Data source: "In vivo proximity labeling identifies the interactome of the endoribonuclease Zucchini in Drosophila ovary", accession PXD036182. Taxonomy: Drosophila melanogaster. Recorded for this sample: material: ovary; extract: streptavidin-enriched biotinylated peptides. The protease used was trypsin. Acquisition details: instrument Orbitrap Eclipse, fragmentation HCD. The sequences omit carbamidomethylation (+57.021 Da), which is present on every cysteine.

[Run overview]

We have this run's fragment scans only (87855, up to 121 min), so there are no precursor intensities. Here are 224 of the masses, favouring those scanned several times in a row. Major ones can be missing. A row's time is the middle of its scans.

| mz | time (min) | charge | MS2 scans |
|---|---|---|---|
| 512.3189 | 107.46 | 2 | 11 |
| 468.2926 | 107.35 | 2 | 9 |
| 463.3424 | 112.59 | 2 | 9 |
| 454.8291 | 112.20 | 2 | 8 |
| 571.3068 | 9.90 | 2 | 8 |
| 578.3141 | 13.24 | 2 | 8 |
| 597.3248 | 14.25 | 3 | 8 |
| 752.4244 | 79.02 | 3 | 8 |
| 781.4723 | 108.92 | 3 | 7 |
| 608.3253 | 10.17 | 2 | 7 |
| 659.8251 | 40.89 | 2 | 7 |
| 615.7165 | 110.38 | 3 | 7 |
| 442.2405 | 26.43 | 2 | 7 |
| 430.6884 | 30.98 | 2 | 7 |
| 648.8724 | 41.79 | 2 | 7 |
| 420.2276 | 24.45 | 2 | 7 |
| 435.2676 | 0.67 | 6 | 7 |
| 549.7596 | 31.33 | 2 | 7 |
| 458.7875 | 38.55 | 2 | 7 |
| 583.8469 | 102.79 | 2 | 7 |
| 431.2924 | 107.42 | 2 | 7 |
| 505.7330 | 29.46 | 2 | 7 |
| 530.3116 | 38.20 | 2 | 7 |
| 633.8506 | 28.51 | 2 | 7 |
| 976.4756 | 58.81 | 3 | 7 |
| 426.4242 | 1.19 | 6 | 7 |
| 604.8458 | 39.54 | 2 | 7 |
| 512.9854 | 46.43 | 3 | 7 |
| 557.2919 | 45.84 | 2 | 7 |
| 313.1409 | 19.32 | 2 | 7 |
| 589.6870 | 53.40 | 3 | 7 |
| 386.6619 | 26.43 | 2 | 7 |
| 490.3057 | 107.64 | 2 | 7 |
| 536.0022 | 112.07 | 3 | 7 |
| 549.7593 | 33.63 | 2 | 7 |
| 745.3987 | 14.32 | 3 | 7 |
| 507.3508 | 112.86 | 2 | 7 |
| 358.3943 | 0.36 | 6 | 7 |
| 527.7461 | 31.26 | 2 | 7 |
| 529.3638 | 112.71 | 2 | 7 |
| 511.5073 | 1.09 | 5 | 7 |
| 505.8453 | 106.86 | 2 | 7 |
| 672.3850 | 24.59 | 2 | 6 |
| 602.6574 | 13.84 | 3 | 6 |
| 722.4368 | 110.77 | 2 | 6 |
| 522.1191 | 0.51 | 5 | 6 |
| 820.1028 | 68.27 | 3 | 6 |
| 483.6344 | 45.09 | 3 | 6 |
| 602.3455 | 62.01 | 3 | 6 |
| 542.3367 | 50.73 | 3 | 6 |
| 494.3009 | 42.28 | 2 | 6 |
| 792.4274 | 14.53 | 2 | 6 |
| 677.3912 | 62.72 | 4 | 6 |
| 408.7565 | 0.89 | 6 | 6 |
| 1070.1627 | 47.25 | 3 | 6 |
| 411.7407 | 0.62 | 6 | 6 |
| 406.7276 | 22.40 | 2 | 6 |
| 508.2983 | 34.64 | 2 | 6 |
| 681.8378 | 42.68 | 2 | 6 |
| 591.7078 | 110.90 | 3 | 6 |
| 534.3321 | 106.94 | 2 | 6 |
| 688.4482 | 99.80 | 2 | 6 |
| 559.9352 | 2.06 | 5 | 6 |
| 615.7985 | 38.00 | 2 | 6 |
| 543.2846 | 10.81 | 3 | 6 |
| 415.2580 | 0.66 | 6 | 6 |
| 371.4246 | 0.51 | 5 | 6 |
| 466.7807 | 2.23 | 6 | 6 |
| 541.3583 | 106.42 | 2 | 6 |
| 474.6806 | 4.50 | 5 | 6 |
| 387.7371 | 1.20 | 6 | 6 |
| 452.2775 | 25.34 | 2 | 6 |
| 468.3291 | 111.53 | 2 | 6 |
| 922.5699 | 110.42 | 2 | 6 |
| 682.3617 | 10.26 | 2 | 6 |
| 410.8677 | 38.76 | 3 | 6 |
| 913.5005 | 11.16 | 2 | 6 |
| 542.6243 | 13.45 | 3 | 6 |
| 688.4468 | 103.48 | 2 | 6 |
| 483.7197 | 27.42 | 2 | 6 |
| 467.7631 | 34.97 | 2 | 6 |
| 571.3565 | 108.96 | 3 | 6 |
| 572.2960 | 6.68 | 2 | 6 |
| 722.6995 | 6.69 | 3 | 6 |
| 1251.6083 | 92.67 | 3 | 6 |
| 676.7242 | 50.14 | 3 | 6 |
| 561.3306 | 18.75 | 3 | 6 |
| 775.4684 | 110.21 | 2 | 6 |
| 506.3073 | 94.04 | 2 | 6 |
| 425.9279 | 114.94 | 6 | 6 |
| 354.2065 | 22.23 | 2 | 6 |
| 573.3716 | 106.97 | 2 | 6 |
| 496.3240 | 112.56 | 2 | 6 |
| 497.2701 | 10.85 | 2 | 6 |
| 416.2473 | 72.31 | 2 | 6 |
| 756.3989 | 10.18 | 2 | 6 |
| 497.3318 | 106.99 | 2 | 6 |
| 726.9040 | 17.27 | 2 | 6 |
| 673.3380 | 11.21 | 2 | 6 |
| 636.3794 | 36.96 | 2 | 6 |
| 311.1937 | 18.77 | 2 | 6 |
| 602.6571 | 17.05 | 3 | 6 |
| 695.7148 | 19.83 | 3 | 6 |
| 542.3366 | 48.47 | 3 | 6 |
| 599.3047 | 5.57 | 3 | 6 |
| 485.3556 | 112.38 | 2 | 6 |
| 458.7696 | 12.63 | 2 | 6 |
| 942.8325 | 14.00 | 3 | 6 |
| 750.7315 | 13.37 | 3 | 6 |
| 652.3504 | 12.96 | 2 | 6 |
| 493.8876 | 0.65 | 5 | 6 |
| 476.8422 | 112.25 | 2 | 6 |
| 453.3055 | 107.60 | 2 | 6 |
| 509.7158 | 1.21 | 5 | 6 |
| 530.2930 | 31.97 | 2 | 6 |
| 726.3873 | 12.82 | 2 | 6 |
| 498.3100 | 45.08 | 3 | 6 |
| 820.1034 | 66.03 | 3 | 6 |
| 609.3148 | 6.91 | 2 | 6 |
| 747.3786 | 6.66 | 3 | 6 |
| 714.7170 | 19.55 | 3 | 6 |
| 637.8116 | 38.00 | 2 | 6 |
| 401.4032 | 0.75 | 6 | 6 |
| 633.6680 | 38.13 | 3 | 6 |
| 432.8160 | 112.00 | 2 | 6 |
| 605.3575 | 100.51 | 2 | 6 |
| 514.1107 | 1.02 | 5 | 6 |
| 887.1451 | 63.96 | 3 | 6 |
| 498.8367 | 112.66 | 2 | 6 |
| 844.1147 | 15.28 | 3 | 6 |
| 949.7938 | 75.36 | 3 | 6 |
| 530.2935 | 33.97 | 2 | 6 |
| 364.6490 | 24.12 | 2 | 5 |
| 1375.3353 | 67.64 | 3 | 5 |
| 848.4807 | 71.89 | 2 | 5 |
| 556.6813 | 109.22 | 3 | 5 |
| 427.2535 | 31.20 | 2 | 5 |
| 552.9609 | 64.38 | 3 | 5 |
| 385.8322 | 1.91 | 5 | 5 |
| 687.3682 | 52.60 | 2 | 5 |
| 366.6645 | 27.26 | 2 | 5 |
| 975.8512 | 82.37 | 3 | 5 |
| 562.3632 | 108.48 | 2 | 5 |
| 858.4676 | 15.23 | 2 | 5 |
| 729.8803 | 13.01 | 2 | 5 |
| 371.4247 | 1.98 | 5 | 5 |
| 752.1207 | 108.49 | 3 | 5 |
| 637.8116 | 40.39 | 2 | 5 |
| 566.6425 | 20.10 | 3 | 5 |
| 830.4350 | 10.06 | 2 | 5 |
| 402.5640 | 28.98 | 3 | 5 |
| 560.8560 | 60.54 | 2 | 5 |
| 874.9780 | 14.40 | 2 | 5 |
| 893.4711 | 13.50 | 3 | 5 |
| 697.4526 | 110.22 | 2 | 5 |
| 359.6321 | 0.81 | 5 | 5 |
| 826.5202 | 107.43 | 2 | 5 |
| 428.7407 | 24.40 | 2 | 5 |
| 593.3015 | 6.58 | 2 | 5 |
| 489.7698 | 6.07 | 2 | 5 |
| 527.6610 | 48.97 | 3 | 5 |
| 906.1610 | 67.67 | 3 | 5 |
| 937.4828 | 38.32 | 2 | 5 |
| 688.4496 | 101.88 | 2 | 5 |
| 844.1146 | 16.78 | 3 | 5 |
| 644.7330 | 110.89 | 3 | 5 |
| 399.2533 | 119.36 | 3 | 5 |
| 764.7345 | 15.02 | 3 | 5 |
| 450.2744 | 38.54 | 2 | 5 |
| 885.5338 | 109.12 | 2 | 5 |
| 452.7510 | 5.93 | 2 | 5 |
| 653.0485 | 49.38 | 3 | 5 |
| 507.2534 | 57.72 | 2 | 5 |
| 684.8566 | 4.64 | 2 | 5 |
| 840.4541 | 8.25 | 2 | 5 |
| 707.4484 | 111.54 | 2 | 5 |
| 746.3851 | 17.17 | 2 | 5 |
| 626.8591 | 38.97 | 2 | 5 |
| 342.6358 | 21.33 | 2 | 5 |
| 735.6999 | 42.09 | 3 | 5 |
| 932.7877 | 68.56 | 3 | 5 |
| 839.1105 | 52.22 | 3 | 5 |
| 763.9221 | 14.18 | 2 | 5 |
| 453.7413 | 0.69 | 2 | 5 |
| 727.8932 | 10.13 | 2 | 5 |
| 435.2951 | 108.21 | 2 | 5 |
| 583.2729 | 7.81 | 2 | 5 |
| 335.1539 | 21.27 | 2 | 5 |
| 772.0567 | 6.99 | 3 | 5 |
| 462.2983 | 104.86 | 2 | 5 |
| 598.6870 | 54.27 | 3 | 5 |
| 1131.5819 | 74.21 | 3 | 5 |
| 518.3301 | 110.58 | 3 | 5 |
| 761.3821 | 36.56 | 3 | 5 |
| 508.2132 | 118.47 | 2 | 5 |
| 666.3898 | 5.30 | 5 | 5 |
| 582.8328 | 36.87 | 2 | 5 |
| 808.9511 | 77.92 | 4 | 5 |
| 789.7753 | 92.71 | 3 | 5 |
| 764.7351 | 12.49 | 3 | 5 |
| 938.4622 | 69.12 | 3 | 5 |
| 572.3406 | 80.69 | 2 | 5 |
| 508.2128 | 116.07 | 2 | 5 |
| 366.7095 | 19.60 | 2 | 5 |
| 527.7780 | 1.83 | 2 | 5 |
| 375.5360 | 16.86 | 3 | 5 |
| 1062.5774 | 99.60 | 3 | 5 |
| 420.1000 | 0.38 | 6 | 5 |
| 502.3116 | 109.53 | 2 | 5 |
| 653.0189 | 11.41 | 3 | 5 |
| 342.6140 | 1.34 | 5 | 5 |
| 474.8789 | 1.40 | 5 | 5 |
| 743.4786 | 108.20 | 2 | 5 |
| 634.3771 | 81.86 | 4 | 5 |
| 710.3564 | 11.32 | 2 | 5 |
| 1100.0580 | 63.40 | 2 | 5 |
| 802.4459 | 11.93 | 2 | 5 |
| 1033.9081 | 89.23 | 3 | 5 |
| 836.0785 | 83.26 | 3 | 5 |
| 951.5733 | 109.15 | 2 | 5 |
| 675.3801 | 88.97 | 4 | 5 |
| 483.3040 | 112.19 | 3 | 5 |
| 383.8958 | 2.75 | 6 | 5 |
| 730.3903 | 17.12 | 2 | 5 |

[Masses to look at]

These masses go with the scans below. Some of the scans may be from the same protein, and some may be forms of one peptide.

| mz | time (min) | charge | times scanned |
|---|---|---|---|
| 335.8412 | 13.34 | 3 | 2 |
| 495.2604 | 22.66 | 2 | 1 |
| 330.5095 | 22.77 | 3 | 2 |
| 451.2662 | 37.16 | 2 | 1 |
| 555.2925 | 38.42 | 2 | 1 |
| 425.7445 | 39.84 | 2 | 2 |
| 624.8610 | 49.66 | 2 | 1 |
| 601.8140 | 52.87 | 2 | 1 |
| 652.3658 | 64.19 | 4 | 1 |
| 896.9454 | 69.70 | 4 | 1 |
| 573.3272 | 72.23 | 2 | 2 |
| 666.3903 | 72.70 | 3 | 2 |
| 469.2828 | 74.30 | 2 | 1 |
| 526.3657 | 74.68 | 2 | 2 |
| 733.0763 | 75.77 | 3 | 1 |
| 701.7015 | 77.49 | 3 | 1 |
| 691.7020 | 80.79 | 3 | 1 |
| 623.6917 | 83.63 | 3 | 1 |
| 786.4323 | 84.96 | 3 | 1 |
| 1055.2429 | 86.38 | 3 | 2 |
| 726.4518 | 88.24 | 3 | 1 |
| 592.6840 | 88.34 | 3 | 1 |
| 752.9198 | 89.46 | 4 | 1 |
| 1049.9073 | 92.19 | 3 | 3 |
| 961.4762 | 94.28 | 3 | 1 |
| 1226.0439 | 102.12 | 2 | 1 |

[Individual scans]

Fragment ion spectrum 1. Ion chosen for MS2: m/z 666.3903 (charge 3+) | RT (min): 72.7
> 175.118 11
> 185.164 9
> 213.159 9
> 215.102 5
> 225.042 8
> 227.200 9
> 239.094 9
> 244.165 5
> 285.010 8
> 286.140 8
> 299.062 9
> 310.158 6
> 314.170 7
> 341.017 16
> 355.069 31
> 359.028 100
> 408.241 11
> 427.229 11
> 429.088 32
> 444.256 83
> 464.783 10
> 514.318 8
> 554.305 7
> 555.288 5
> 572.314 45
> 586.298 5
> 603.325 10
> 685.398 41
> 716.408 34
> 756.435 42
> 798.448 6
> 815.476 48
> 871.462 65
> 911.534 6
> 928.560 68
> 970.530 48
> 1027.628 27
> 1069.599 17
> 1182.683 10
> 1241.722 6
Match: KNVFNLVLVVDALQPTAR
Certainty: 0.99
Source protein: UDP-glucose:glycoprotein glucosyltransferase (Uggt, Q09332)
Fragment annotation: y1 175.118, y4 444.256, y5 572.314, y6 685.398, y7 756.435, y8 871.462, y9 970.530, y10 1069.599, y11 1182.683, b5 603.325, b6 716.408, b7 815.476, b7²⁺ 408.241, b8 928.560, b8²⁺ 464.783, b9 1027.628, b9²⁺ 514.318, b11 1241.722, y4-NH3 427.229, y5-H2O 554.305, y5-NH3 555.288, b5-NH3 586.298, b7-NH3 798.448, b8-NH3 911.534, internal-LV-CO 185.164, internal-LV 213.159, internal-VD 215.102, internal-VDA 286.140, internal-VVD 314.170

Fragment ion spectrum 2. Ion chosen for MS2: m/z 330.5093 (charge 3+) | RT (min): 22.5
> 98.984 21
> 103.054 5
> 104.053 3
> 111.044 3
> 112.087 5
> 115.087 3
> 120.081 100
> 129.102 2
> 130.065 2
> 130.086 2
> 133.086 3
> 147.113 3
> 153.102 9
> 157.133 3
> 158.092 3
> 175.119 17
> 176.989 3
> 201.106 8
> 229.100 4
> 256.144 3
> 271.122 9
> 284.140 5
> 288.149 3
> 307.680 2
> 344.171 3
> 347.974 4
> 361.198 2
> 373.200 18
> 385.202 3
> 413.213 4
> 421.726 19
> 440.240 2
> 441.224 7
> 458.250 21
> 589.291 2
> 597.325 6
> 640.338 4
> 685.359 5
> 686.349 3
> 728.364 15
Match: FPMRPWR
Certainty: 0.99
Source protein: Zinc-finger protein at 72D, isoform B (Zn72D, Q86BI3)
Fragment annotation: y1 175.119, y2 361.198, y3 458.250, y4²⁺ 307.680, y5²⁺ 373.200, y6²⁺ 421.726, y1-NH3 158.092, y2-NH3 344.171, y3-H2O 440.240, y3-NH3 441.224, y4-NH3 597.325, y5-NH3 728.364, y6-NH3²⁺ 413.213, internal-PM-CO 201.106, internal-PM 229.100, internal-PW-CO 256.144, internal-PW 284.140, internal-MR 288.149, internal-PMR 385.202, imm M 104.053, imm R-NH3 112.087, imm F 120.081

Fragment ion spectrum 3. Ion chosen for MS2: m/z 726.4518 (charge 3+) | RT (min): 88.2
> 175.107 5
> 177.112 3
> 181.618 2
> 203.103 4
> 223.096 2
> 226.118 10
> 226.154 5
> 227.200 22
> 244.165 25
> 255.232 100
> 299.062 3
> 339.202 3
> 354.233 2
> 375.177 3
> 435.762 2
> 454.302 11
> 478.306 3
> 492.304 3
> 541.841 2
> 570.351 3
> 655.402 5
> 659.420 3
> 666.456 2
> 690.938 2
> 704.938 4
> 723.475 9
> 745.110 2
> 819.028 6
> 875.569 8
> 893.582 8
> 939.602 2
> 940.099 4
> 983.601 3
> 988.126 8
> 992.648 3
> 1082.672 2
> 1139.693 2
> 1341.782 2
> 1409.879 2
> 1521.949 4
Match: TTPQIVLRYLVGLGVIPIPK
Certainty: 0.99
Source protein: RH46018p (Ar2, Q8SXE8)
Fragment annotation: y2 244.165, y4 454.302, y6 666.456, y7 723.475, y9 893.582, y10 992.648, y15²⁺ 819.028, y16²⁺ 875.569, y17²⁺ 939.602, y18²⁺ 988.126, b2 203.103, b12 1341.782, y2-H2O 226.154, a2 175.107, internal-PQI 339.202, y17²⁺ isotope 940.099

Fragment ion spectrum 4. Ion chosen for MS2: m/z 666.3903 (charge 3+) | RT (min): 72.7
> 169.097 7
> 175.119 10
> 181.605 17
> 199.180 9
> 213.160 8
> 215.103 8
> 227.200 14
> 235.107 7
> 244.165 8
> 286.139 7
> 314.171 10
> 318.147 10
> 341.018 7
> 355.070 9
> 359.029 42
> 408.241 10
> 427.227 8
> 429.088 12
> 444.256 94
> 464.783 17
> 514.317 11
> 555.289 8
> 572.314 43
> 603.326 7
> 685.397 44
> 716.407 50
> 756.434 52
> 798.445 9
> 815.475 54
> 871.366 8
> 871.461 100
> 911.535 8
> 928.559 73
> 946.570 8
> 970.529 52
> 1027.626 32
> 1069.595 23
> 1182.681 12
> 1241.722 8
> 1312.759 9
Same precursor as scan 1 and at about the same time. The peaks in common include scan 1's y4, y5, y6, y7, y8, y9, y10 and y11.
Match: KNVFNLVLVVDALQPTAR
Certainty: 0.99
Source protein: UDP-glucose:glycoprotein glucosyltransferase (Uggt, Q09332)
Fragment annotation: y1 175.119, y4 444.256, y5 572.314, y6 685.397, y7 756.434, y8 871.461, y9 970.529, y10 1069.595, y11 1182.681, b5 603.326, b6 716.407, b7 815.475, b7²⁺ 408.241, b8 928.559, b8²⁺ 464.783, b9 1027.626, b9²⁺ 514.317, b11 1241.722, b12 1312.759, y4-NH3 427.227, y5-NH3 555.289, b7-NH3 798.445, b8-NH3 911.535, internal-LV 213.160, internal-VD 215.103, internal-VDA 286.139, internal-VVD 314.171

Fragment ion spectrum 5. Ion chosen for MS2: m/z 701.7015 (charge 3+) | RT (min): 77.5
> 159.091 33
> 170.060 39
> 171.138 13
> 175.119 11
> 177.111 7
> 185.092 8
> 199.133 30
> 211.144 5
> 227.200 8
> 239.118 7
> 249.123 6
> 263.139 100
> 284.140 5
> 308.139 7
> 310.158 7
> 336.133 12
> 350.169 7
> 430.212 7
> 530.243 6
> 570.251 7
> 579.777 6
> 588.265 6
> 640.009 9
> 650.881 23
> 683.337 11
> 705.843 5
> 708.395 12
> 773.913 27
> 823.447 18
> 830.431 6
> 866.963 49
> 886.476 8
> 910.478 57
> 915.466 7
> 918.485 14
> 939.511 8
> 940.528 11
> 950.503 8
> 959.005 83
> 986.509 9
Match: WPSSVMDLLRPTFPGMLR
Certainty: 0.99
Source protein: UDP-glucose:glycoprotein glucosyltransferase (Uggt, Q09332)
Fragment annotation: y1 175.119, y8 918.485, y11²⁺ 650.881, y12²⁺ 708.395, y13²⁺ 773.913, y14²⁺ 823.447, y15²⁺ 866.963, y16²⁺ 910.478, y17²⁺ 959.005, b2 284.140, internal-PS 185.092, internal-TF 249.123, imm W 159.091

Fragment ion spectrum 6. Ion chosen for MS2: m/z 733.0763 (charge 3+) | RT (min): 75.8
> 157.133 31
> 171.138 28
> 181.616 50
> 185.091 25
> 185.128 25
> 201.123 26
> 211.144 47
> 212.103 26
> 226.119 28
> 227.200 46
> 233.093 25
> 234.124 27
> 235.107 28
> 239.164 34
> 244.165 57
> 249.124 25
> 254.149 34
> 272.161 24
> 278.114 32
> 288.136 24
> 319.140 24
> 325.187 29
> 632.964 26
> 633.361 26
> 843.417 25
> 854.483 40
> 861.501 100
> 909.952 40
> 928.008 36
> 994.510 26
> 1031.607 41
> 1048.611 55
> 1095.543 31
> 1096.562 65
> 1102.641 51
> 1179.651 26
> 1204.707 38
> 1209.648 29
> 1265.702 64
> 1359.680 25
Match: AALSFLTDIYAAVGETKVVTK
Certainty: 0.90
Source protein: UDP-glucose:glycoprotein glucosyltransferase (Uggt, Q09332)
Fragment annotation: y8 861.501, y10 1031.607, y11 1102.641, y12 1265.702, y12²⁺ 633.361, y16²⁺ 854.483, y17²⁺ 928.008, b4-H2O 325.187, internal-ALS-H2O 254.149, internal-ALS 272.161

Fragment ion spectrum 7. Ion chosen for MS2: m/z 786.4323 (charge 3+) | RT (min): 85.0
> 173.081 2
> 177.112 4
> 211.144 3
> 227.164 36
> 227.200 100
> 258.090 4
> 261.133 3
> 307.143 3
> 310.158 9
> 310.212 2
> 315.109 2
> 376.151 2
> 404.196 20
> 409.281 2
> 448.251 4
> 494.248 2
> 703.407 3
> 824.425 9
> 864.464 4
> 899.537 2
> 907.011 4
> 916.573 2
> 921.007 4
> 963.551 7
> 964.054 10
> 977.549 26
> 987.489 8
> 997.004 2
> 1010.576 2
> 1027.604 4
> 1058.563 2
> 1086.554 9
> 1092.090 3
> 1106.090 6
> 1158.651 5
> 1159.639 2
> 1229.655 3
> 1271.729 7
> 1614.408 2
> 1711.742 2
Match: [Gln->pyro-Glu]-QETRVLNYVLMQLRLLPCK
Certainty: 0.99
Source protein: Ran GTPase-activating protein (RanGAP, Q9VIW3)
Fragment annotation: y2 307.143, y3 404.196, y8 1027.604, y9 1158.651, y10 1271.729, b7 824.425, b8 987.489, b8²⁺ 494.248, b9 1086.554, b14²⁺ 864.464, b15²⁺ 921.007, b16²⁺ 977.549, b18²⁺ 1106.090, y8-NH3 1010.576, a9 1058.563

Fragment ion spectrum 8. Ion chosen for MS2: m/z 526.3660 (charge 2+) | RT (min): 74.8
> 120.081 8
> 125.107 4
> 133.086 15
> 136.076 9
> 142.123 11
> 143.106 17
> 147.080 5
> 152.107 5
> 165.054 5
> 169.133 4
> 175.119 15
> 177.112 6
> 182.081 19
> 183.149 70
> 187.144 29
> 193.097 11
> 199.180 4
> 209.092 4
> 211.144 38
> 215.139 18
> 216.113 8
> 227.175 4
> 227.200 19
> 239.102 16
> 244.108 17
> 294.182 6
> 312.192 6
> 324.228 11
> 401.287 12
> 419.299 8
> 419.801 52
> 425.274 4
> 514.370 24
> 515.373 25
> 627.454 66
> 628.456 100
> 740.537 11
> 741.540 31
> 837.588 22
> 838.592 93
Match: LTPILILLR
Certainty: 0.99
Source protein: UDP-glucose:glycoprotein glucosyltransferase (Uggt, Q09332)
Fragment annotation: y1 175.119, y3 401.287, y4 514.370, y5 627.454, y6 740.537, y7 837.588, y7²⁺ 419.299, b2 215.139, b3 312.192, b4 425.274, b3-H2O 294.182, a2 187.144, internal-PIL 324.228

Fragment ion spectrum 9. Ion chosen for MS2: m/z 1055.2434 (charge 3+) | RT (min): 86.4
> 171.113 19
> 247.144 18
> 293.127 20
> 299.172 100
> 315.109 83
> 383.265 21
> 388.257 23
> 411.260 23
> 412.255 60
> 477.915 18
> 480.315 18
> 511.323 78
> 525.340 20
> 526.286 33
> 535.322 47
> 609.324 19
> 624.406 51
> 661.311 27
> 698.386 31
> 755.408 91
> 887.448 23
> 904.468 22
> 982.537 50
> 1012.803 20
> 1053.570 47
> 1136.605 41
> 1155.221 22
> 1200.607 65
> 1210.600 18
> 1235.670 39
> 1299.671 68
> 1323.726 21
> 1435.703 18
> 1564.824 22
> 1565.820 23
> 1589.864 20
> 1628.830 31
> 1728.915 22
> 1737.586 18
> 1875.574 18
Match: GLQLVLGTQSQPTLVDTIVM[Oxidation]ANLGYFQLK
Certainty: 0.99
Source protein: UDP-glucose:glycoprotein glucosyltransferase (Uggt, Q09332)
Fragment annotation: y3 388.257, y4 535.322, y5 698.386, y6 755.408, y8 982.537, y9 1053.570, y10 1200.607, y11 1299.671, y14 1628.830, b2 171.113, b3 299.172, b4 412.255, b5 511.323, b6 624.406, b13 1323.726, y10-CH4SO 1136.605, y11-CH4SO 1235.670, internal-LVLG 383.265, internal-PTLV 411.260, internal-PTLVD 526.286

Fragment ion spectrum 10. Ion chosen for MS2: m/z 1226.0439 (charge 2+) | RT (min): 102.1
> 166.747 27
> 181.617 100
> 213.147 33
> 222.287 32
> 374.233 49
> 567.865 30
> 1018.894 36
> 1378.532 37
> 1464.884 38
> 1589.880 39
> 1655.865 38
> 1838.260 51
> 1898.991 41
Match: not identified

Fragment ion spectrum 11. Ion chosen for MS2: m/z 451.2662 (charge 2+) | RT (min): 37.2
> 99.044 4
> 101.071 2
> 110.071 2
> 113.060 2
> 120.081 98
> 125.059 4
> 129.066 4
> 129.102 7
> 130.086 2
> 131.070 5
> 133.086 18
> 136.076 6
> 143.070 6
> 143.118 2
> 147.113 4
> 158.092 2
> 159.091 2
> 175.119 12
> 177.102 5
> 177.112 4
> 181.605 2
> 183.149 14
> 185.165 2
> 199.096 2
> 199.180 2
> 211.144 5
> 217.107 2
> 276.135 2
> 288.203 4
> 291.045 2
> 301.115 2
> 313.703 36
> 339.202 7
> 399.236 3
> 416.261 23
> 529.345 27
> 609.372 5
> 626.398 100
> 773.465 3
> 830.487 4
Match: AGFPLQLR
Certainty: 0.99
Source protein: Ran GTPase-activating protein (RanGAP, Q9VIW3)
Fragment annotation: y1 175.119, y2 288.203, y3 416.261, y4 529.345, y5 626.398, y5²⁺ 313.703, y6 773.465, y7 830.487, b2 129.066, b3 276.135, y1-NH3 158.092, y3-NH3 399.236, y5-NH3 609.372, a2 101.071, internal-PL-CO 183.149, internal-PL 211.144, internal-PLQ 339.202, imm F 120.081

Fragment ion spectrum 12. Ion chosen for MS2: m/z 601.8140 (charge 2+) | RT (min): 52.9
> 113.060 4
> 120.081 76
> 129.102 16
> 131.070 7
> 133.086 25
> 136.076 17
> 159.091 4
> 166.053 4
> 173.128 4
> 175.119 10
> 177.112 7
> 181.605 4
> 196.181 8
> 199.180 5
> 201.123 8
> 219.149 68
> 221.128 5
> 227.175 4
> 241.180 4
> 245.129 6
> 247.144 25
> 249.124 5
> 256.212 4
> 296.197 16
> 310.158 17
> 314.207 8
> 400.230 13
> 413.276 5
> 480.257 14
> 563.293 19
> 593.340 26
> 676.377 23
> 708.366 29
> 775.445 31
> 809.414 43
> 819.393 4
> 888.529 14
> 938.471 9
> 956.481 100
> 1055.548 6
Match: FVFTDITFGR
Certainty: 0.99
Source protein: GH07821p (mRpS22, Q9VAY9)
Fragment annotation: y1 175.119, y4 480.257, y5 593.340, y6 708.366, y7 809.414, y8 956.481, y9 1055.548, b2 247.144, y8-H2O 938.471, a2 219.149, internal-FT-CO 221.128, internal-FT 249.124, imm F 120.081

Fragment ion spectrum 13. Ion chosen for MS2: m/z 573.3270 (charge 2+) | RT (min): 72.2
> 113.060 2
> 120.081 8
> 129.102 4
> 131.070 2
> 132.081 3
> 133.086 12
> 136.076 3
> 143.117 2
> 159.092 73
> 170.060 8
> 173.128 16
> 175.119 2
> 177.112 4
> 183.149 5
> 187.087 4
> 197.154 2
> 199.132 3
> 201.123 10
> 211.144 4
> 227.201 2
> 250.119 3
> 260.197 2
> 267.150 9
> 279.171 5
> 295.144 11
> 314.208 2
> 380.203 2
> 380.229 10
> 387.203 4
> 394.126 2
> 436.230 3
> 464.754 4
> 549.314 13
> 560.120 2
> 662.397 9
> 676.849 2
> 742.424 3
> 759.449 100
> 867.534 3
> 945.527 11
Match: SLWPLLNFR
Certainty: 0.99
Source protein: DNA replication complex GINS protein PSF1 (Psf1, Q9W0I7)
Fragment annotation: y1 175.119, y3 436.230, y4 549.314, y5 662.397, y6 759.449, y6²⁺ 380.229, y7 945.527, b2 201.123, b3 387.203, y6-NH3 742.424, y7-NH3²⁺ 464.754, a2 173.128, internal-PL-CO 183.149, internal-PL 211.144, imm F 120.081, imm W 159.092

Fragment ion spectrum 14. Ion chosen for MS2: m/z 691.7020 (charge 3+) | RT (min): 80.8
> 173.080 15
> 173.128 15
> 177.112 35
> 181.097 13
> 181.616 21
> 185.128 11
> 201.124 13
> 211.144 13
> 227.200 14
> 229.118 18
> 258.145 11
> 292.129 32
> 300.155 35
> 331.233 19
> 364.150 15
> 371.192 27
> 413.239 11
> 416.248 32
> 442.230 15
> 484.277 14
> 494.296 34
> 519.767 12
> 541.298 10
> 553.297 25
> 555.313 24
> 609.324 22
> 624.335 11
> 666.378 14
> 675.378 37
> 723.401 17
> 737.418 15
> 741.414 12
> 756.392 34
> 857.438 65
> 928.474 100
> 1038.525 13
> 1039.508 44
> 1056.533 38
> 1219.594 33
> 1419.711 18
Match: AALDLAVSLYQATFDYAIK
Certainty: 0.99
Source protein: Ran GTPase-activating protein (RanGAP, Q9VIW3)
Fragment annotation: y3 331.233, y4 494.296, y5 609.324, y6 756.392, y7 857.438, y8 928.474, y9 1056.533, y10 1219.594, y12 1419.711, b4 371.192, b5 484.277, b6 555.313, b8 741.414, y9-H2O 1038.525, y9-NH3 1039.508, y9-H2O²⁺ 519.767, b8-H2O 723.401, internal-SL-CO 173.128, internal-AL 185.128, internal-SL 201.124, internal-LD 229.118, internal-AVS 258.145, internal-YQ 292.129, internal-ALD 300.155, internal-TFD 364.150, internal-ALDL 413.239

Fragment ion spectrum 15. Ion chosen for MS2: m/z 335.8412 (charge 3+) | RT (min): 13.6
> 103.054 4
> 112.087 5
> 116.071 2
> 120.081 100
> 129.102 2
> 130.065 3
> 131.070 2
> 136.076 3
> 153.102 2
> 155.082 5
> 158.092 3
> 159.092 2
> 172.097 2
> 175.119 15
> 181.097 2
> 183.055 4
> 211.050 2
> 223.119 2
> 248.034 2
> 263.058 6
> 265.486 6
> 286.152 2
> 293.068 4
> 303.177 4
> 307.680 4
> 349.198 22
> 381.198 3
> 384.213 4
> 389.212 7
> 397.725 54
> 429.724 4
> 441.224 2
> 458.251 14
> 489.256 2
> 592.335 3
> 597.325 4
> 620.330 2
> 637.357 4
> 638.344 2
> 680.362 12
Relative to scan 2, this peptide measures about 16.00 Da heavier. Shared peaks include scan 2's y1, y3 and y4²⁺. Shifted by that mass, divided by the ion's charge: scan 2's y5²⁺ to 381.198, y6²⁺ to 429.724.
Match: FPM[Oxidation]RPWR
Certainty: 0.99
Source protein: Zinc-finger protein at 72D, isoform B (Zn72D, Q86BI3)
Fragment annotation: y1 175.119, y3 458.251, y4²⁺ 307.680, y5²⁺ 381.198, y6²⁺ 429.724, y1-NH3 158.092, y3-NH3 441.224, y4-NH3 597.325, y5-CH4SO²⁺ 349.198, y6-CH4SO²⁺ 397.725, imm R-NH3 112.087, imm F 120.081, imm W 159.092

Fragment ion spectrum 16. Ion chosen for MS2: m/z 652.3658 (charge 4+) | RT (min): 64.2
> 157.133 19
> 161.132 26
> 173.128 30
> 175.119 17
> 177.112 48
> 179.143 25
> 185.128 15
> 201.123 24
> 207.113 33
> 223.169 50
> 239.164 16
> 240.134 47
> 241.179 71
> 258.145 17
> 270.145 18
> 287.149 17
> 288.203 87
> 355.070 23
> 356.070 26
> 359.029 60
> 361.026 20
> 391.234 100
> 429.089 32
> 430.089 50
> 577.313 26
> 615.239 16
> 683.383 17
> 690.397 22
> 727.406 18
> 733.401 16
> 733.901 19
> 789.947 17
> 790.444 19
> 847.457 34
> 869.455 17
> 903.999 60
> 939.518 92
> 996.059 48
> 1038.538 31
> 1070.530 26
Match: GSLASSLLALDLTASSKKEFAIDIR
Certainty: 0.90
Source protein: UDP-glucose:glycoprotein glucosyltransferase (Uggt, Q09332)
Fragment annotation: y1 175.119, y2 288.203, y13²⁺ 733.401, y14²⁺ 789.947, y15²⁺ 847.457, y16²⁺ 903.999, y17²⁺ 939.518, y18²⁺ 996.059, b3 258.145, b3-H2O 240.134, y13²⁺ isotope 733.901, y14²⁺ isotope 790.444

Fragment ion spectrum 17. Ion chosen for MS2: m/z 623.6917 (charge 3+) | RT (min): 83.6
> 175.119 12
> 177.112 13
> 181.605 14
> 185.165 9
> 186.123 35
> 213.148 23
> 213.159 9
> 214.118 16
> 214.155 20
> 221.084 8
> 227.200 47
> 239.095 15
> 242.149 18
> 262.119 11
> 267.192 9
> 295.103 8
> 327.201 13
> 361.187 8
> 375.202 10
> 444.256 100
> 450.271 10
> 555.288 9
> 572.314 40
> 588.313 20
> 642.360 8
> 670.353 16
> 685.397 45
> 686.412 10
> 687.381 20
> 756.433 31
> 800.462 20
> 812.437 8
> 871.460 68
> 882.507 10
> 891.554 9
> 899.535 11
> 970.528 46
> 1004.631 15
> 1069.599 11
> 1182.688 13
Relative to scan 1, the neutral mass is about 128.10 Da lighter. The peaks in common include that scan's y4, y5, y6, y7, y8, y9, y10 and y11. Shifted by that mass: scan 1's b6 to 588.313 (b5 here), b7 to 687.381 (b6 here), b8 to 800.462 (b7 here), b9 to 899.535 (b8 here).
Match: NVFNLVLVVDALQPTAR
Certainty: 0.99
Source protein: UDP-glucose:glycoprotein glucosyltransferase (Uggt, Q09332)
Fragment annotation: y1 175.119, y4 444.256, y5 572.314, y6 685.397, y7 756.433, y8 871.460, y9 970.528, y10 1069.599, y11 1182.688, b2 214.118, b3 361.187, b5 588.313, b6 687.381, b7 800.462, b8 899.535, y5-NH3 555.288, b6-NH3 670.353, b8-NH3 882.507, a2 186.123, internal-LV-CO 185.165, internal-LV 213.159, internal-LQ-CO 214.155, internal-LQ 242.149, internal-FN 262.119, internal-NLV 327.201, internal-FNL 375.202

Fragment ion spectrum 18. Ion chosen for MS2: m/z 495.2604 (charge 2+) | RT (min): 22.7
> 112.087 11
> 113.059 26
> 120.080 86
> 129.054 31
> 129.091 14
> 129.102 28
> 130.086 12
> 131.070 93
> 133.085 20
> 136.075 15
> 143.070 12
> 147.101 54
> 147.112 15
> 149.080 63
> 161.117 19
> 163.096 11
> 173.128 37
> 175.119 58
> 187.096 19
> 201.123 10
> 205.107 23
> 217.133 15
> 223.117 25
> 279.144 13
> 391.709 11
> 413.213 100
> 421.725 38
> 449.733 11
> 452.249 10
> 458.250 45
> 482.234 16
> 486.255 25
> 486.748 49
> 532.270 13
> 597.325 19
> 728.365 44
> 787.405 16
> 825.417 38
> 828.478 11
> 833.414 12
Same neutral mass as scan 2, in a different charge state and at about the same time. The peaks in common include that scan's y1, y3 and y6²⁺.
Match: FPMRPWR
Certainty: 0.80
Alternative assignments: another sequence or form - 0.20
Source protein: Zinc-finger protein at 72D, isoform B (Zn72D, Q86BI3), if the peptide is right
Fragment annotation: y1 175.119, y3 458.250, y6²⁺ 421.725, b4 532.270, y4-NH3 597.325, y5-NH3 728.365, y6-NH3 825.417, y6-NH3²⁺ 413.213, a2 217.133, precursor-H2O²⁺ 486.255, precursor-NH3²⁺ 486.748, imm R-NH3 112.087, imm F 120.080

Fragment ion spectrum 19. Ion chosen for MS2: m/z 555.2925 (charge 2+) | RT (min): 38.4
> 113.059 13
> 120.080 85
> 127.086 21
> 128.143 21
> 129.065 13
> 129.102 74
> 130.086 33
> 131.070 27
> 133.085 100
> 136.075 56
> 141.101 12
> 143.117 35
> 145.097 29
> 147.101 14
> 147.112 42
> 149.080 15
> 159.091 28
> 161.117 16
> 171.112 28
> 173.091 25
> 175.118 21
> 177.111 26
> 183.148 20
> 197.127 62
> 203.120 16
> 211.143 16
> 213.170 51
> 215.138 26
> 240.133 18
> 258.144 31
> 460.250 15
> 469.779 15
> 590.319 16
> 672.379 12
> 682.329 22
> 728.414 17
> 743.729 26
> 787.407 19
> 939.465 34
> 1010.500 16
Match: VASAVWWYK
Certainty: 0.99
Source protein: GH26754p (Q4QPQ4)
Fragment annotation: y1 147.112, y4 682.329, y7 939.465, y8 1010.500, b2 171.112, b3 258.144, y1-H2O 129.102, y1-NH3 130.086, b3-H2O 240.133, a2 143.117, imm Y 136.075, imm W 159.091

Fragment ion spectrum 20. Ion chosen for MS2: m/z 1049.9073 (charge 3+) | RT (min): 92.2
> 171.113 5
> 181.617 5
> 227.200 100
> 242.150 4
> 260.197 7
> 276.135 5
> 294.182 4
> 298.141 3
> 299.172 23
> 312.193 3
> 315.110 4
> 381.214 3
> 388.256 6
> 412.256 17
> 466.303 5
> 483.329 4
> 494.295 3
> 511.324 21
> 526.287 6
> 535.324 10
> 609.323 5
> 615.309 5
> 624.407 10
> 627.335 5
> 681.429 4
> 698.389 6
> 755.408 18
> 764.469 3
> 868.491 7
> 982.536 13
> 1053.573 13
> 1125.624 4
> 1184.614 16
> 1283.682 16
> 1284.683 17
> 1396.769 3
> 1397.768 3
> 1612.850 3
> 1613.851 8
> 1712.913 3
Relative to scan 9, this peptide measures about 16.01 Da lighter. Shared peaks include scan 9's b5, b6, y3, y4, y5, y6, y8 and y9. Shifted by that mass: that scan's y10 to 1184.614, y11 to 1283.682, y14 to 1612.850.
Match: GLQLVLGTQSQPTLVDTIVMANLGYFQLK
Certainty: 0.99
Source protein: UDP-glucose:glycoprotein glucosyltransferase (Uggt, Q09332)
Fragment annotation: y2 260.197, y3 388.256, y4 535.324, y5 698.389, y6 755.408, y7 868.491, y8 982.536, y9 1053.573, y10 1184.614, y11 1283.682, y12 1396.769, y14 1612.850, b2 171.113, b3 299.172, b4 412.256, b5 511.324, b6 624.407, b7 681.429, b11 1125.624, b5-NH3 494.295, b8-H2O 764.469, a5 483.329, internal-LQ 242.150, internal-FQ 276.135, internal-PTL-H2O 294.182, internal-PTL 312.193, internal-PTLVD 526.287, internal-PTLVDT 627.335, y11 isotope 1284.683, y12 isotope 1397.768

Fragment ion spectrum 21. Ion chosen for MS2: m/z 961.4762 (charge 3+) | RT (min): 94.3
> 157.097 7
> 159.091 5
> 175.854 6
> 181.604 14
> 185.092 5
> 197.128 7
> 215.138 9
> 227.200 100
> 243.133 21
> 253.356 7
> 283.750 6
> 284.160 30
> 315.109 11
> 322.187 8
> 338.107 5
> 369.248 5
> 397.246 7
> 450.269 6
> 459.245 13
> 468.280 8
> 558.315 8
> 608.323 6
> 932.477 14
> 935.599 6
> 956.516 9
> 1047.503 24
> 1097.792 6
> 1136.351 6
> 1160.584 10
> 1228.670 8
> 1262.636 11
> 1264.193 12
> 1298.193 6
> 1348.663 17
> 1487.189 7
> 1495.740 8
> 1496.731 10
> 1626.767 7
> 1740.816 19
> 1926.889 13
Match: SPVIAGNFAVWGGMFSTIDCTLVHFR
Certainty: 0.99
Source protein: MIP28909p (CG40451-RA, E8NH43)
Fragment annotation: y2 322.187, y3 459.245, y4 558.315, y7 932.477, y8 1047.503, y9 1160.584, y11 1348.663, y12 1495.740, y13 1626.767, y15 1740.816, y16 1926.889, b2 185.092, b3 284.160, b4 397.246, b5 468.280, b10 956.516, b5-H2O 450.269, a2 157.097, a4 369.248, internal-PV 197.128, internal-TI 215.138, imm W 159.091

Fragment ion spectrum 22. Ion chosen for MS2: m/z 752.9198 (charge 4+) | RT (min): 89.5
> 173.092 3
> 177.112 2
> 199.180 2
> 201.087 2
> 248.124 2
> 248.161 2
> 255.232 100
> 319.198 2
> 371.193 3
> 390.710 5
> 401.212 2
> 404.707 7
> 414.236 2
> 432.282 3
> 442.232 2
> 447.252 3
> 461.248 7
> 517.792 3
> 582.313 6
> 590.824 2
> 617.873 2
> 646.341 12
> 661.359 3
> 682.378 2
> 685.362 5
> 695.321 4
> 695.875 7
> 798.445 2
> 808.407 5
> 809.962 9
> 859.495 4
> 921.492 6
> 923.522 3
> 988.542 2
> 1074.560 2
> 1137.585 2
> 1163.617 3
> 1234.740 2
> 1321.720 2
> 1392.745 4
Match: TGNERHLILEQVIIAALDTARFDIATK
Certainty: 0.99
Source protein: ER membrane protein complex subunit 2 (EMC2A, Q8SZM8)
Fragment annotation: y2 248.161, y3 319.198, y4 432.282, y10 1137.585, y12 1321.720, y12²⁺ 661.359, y13 1392.745, y15²⁺ 809.962, y16²⁺ 859.495, y17²⁺ 923.522, b6 695.321, b7 808.407, b7²⁺ 404.707, b8 921.492, b8²⁺ 461.248, b9²⁺ 517.792, b10 1163.617, b10²⁺ 582.313, b11²⁺ 646.341, b12²⁺ 695.875, internal-LEQ 371.193

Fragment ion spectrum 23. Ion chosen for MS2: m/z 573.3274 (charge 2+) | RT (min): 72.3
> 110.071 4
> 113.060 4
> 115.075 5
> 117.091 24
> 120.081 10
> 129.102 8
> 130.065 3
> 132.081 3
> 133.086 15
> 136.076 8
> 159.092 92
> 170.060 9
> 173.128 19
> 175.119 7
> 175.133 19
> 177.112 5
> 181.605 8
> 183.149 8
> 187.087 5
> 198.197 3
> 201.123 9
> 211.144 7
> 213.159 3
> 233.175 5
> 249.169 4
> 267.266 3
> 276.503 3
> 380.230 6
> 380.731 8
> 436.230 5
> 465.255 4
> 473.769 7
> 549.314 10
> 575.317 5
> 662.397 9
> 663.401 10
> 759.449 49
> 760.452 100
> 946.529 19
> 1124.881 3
The same precursor as scan 13 and at about the same time. The peaks in common include that scan's b2, y1, y3, y4, y5, y6 and y6²⁺.
Match: SLWPLLNFR
Certainty: 0.99
Source protein: DNA replication complex GINS protein PSF1 (Psf1, Q9W0I7)
Fragment annotation: y1 175.119, y3 436.230, y4 549.314, y5 662.397, y6 759.449, y6²⁺ 380.230, b2 201.123, a2 173.128, internal-PL-CO 183.149, internal-PL 211.144, imm F 120.081, imm W 159.092

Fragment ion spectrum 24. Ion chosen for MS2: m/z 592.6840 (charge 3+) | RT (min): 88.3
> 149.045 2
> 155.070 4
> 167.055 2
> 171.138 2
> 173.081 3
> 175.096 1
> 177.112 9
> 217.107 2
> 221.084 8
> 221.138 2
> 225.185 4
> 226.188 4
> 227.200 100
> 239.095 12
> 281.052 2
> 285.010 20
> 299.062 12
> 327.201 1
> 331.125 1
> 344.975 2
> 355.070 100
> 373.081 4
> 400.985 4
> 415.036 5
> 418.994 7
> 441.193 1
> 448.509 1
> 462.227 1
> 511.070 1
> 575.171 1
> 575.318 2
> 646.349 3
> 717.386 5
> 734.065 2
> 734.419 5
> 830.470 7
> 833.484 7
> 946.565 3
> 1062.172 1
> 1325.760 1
Match: HLILEQVIIAALDTAR
Certainty: 0.90
Source protein: ER membrane protein complex subunit 2 (EMC2A, Q8SZM8)
Fragment annotation: y4 462.227, y5 575.318, y6 646.349, y7 717.386, y8 830.470, b6 734.419, b7 833.484, b8 946.565

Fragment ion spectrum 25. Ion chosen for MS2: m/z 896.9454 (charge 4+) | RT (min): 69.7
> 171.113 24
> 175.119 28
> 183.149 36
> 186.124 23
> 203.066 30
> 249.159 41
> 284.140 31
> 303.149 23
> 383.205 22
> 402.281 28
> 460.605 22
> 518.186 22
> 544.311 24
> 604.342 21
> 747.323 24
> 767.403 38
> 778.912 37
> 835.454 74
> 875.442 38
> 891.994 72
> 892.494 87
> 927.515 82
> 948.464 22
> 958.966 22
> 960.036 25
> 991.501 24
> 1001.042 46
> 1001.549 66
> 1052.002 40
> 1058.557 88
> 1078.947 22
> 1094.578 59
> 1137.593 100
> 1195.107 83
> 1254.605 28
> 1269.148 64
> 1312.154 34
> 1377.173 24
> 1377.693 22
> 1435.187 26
Match: LYGPLSSDESFDSADFALLARFSSLQYSDKVR
Certainty: 0.90
Source protein: UDP-glucose:glycoprotein glucosyltransferase (Uggt, Q09332)
Fragment annotation: y1 175.119, y3 402.281, y5 604.342, y6 767.403, y13²⁺ 778.912, y14²⁺ 835.454, y15²⁺ 891.994, y16²⁺ 927.515, y17²⁺ 1001.042, y18²⁺ 1058.557, y20²⁺ 1137.593, y21²⁺ 1195.107, y23²⁺ 1312.154, b5 544.311, a2 249.159, internal-SD 203.066, y15²⁺ isotope 892.494, y17²⁺ isotope 1001.549

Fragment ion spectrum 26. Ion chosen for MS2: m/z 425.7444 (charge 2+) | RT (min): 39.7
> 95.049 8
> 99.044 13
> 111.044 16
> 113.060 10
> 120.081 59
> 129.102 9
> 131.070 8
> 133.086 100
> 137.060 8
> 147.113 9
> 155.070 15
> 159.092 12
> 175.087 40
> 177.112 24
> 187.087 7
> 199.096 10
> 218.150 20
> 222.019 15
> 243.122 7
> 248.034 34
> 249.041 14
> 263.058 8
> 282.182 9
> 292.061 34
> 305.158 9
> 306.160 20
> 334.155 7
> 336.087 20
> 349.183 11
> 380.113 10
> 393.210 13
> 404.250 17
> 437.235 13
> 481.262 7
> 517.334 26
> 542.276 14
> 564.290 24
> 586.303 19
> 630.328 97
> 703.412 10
Match: FWLSVAK
Certainty: 0.90
Source protein: Uncharacterized protein, isoform C (Rer1, A0A140SRF8)
Fragment annotation: y1 147.113, y2 218.150, y4 404.250, y5 517.334, y6 703.412, b2 334.155, y1-H2O 129.102, a2 306.160, imm F 120.081, imm W 159.092

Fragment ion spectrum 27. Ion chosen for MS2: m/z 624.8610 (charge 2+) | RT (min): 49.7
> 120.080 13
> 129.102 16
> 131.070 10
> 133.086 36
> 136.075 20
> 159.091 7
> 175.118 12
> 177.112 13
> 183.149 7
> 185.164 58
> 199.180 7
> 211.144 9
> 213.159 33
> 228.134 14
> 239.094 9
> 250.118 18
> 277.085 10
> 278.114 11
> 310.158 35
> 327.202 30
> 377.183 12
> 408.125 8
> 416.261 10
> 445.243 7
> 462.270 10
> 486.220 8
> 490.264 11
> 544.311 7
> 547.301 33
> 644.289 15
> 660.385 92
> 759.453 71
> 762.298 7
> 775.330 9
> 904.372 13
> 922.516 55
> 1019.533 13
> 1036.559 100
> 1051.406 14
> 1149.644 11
Match: VLNYVLMQLR
Certainty: 0.99
Source protein: Ran GTPase-activating protein (RanGAP, Q9VIW3)
Fragment annotation: y1 175.118, y3 416.261, y4 547.301, y5 660.385, y6 759.453, y7 922.516, y8 1036.559, y9 1149.644, b2 213.159, b3 327.202, b4 490.264, y8-NH3 1019.533, a2 185.164, a4 462.270, internal-LN 228.134, internal-NY-CO 250.118, internal-NY 278.114, internal-NYV 377.183, imm Y 136.075

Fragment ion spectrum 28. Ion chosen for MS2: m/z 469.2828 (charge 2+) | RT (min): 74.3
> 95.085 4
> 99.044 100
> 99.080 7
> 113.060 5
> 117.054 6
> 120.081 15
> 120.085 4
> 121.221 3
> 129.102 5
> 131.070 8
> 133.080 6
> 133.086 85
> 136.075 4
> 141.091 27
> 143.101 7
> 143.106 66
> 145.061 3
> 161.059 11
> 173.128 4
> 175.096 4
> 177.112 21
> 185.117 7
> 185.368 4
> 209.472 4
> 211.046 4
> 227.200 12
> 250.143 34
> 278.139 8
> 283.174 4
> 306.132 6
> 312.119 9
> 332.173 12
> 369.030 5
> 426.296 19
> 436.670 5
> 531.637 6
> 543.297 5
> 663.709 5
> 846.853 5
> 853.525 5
Match: none found

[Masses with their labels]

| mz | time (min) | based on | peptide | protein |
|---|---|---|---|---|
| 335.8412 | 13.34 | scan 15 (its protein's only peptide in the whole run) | FPM[Oxidation]RPWR | Zn72D (rests on one peptide) |
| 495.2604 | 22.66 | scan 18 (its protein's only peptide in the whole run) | FPMRPWR (uncertain) | Zn72D, if the peptide is right (rests on one peptide) |
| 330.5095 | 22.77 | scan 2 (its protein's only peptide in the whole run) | FPMRPWR | Zn72D (rests on one peptide) |
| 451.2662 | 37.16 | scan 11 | AGFPLQLR | RanGAP |
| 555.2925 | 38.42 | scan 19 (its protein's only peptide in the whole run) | VASAVWWYK | GH26754p (Q4QPQ4) (rests on one peptide) |
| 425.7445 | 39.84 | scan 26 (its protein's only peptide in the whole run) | FWLSVAK | Rer1 (rests on one peptide) |
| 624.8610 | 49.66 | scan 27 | VLNYVLMQLR | RanGAP |
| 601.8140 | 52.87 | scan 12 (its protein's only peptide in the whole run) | FVFTDITFGR | mRpS22 (rests on one peptide) |
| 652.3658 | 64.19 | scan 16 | GSLASSLLALDLTASSKKEFAIDIR | Uggt |
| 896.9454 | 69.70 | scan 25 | LYGPLSSDESFDSADFALLARFSSLQYSDKVR | Uggt |
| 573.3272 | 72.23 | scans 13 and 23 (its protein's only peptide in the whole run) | SLWPLLNFR | Psf1 (rests on one peptide) |
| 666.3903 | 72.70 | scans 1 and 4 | KNVFNLVLVVDALQPTAR | Uggt |
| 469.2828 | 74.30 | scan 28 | unlabelled | - |
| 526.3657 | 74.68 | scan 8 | LTPILILLR | Uggt |
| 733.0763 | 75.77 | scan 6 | AALSFLTDIYAAVGETKVVTK | Uggt |
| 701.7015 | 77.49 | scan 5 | WPSSVMDLLRPTFPGMLR | Uggt |
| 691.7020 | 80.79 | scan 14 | AALDLAVSLYQATFDYAIK | RanGAP |
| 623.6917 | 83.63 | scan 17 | NVFNLVLVVDALQPTAR | Uggt |
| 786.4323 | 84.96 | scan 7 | [Gln->pyro-Glu]-QETRVLNYVLMQLRLLPCK | RanGAP |
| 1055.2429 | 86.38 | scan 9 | GLQLVLGTQSQPTLVDTIVM[Oxidation]ANLGYFQLK | Uggt |
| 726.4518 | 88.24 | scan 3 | TTPQIVLRYLVGLGVIPIPK | Ar2 |
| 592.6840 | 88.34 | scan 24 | HLILEQVIIAALDTAR | EMC2A |
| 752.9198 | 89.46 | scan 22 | TGNERHLILEQVIIAALDTARFDIATK | EMC2A |
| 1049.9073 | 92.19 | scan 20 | GLQLVLGTQSQPTLVDTIVMANLGYFQLK | Uggt |
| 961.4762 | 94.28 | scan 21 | SPVIAGNFAVWGGMFSTIDCTLVHFR | MIP28909p (E8NH43) |
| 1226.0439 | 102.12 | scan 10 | unlabelled | - |

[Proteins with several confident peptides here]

- Scans 1, 4, 5, 6, 8, 9, 16, 17, 20 and 25: 8 peptides of UDP-glucose:glycoprotein glucosyltransferase (Uggt, Q09332). These scans cover residues 419-443, 462-479, 483-500, 553-573, 876-907, 983-991 and 1109-1137 of its 1548 residues.
- Scans 7, 11, 14 and 27: 4 peptides of Ran GTPase-activating protein (RanGAP, Q9VIW3). These scans cover residues 172-179, 514-532 and 535-553 of its 596 residues.
- Scans 22 and 24: 2 peptides of ER membrane protein complex subunit 2 (EMC2A, Q8SZM8). These scans cover residues 46-72 of its 282 residues.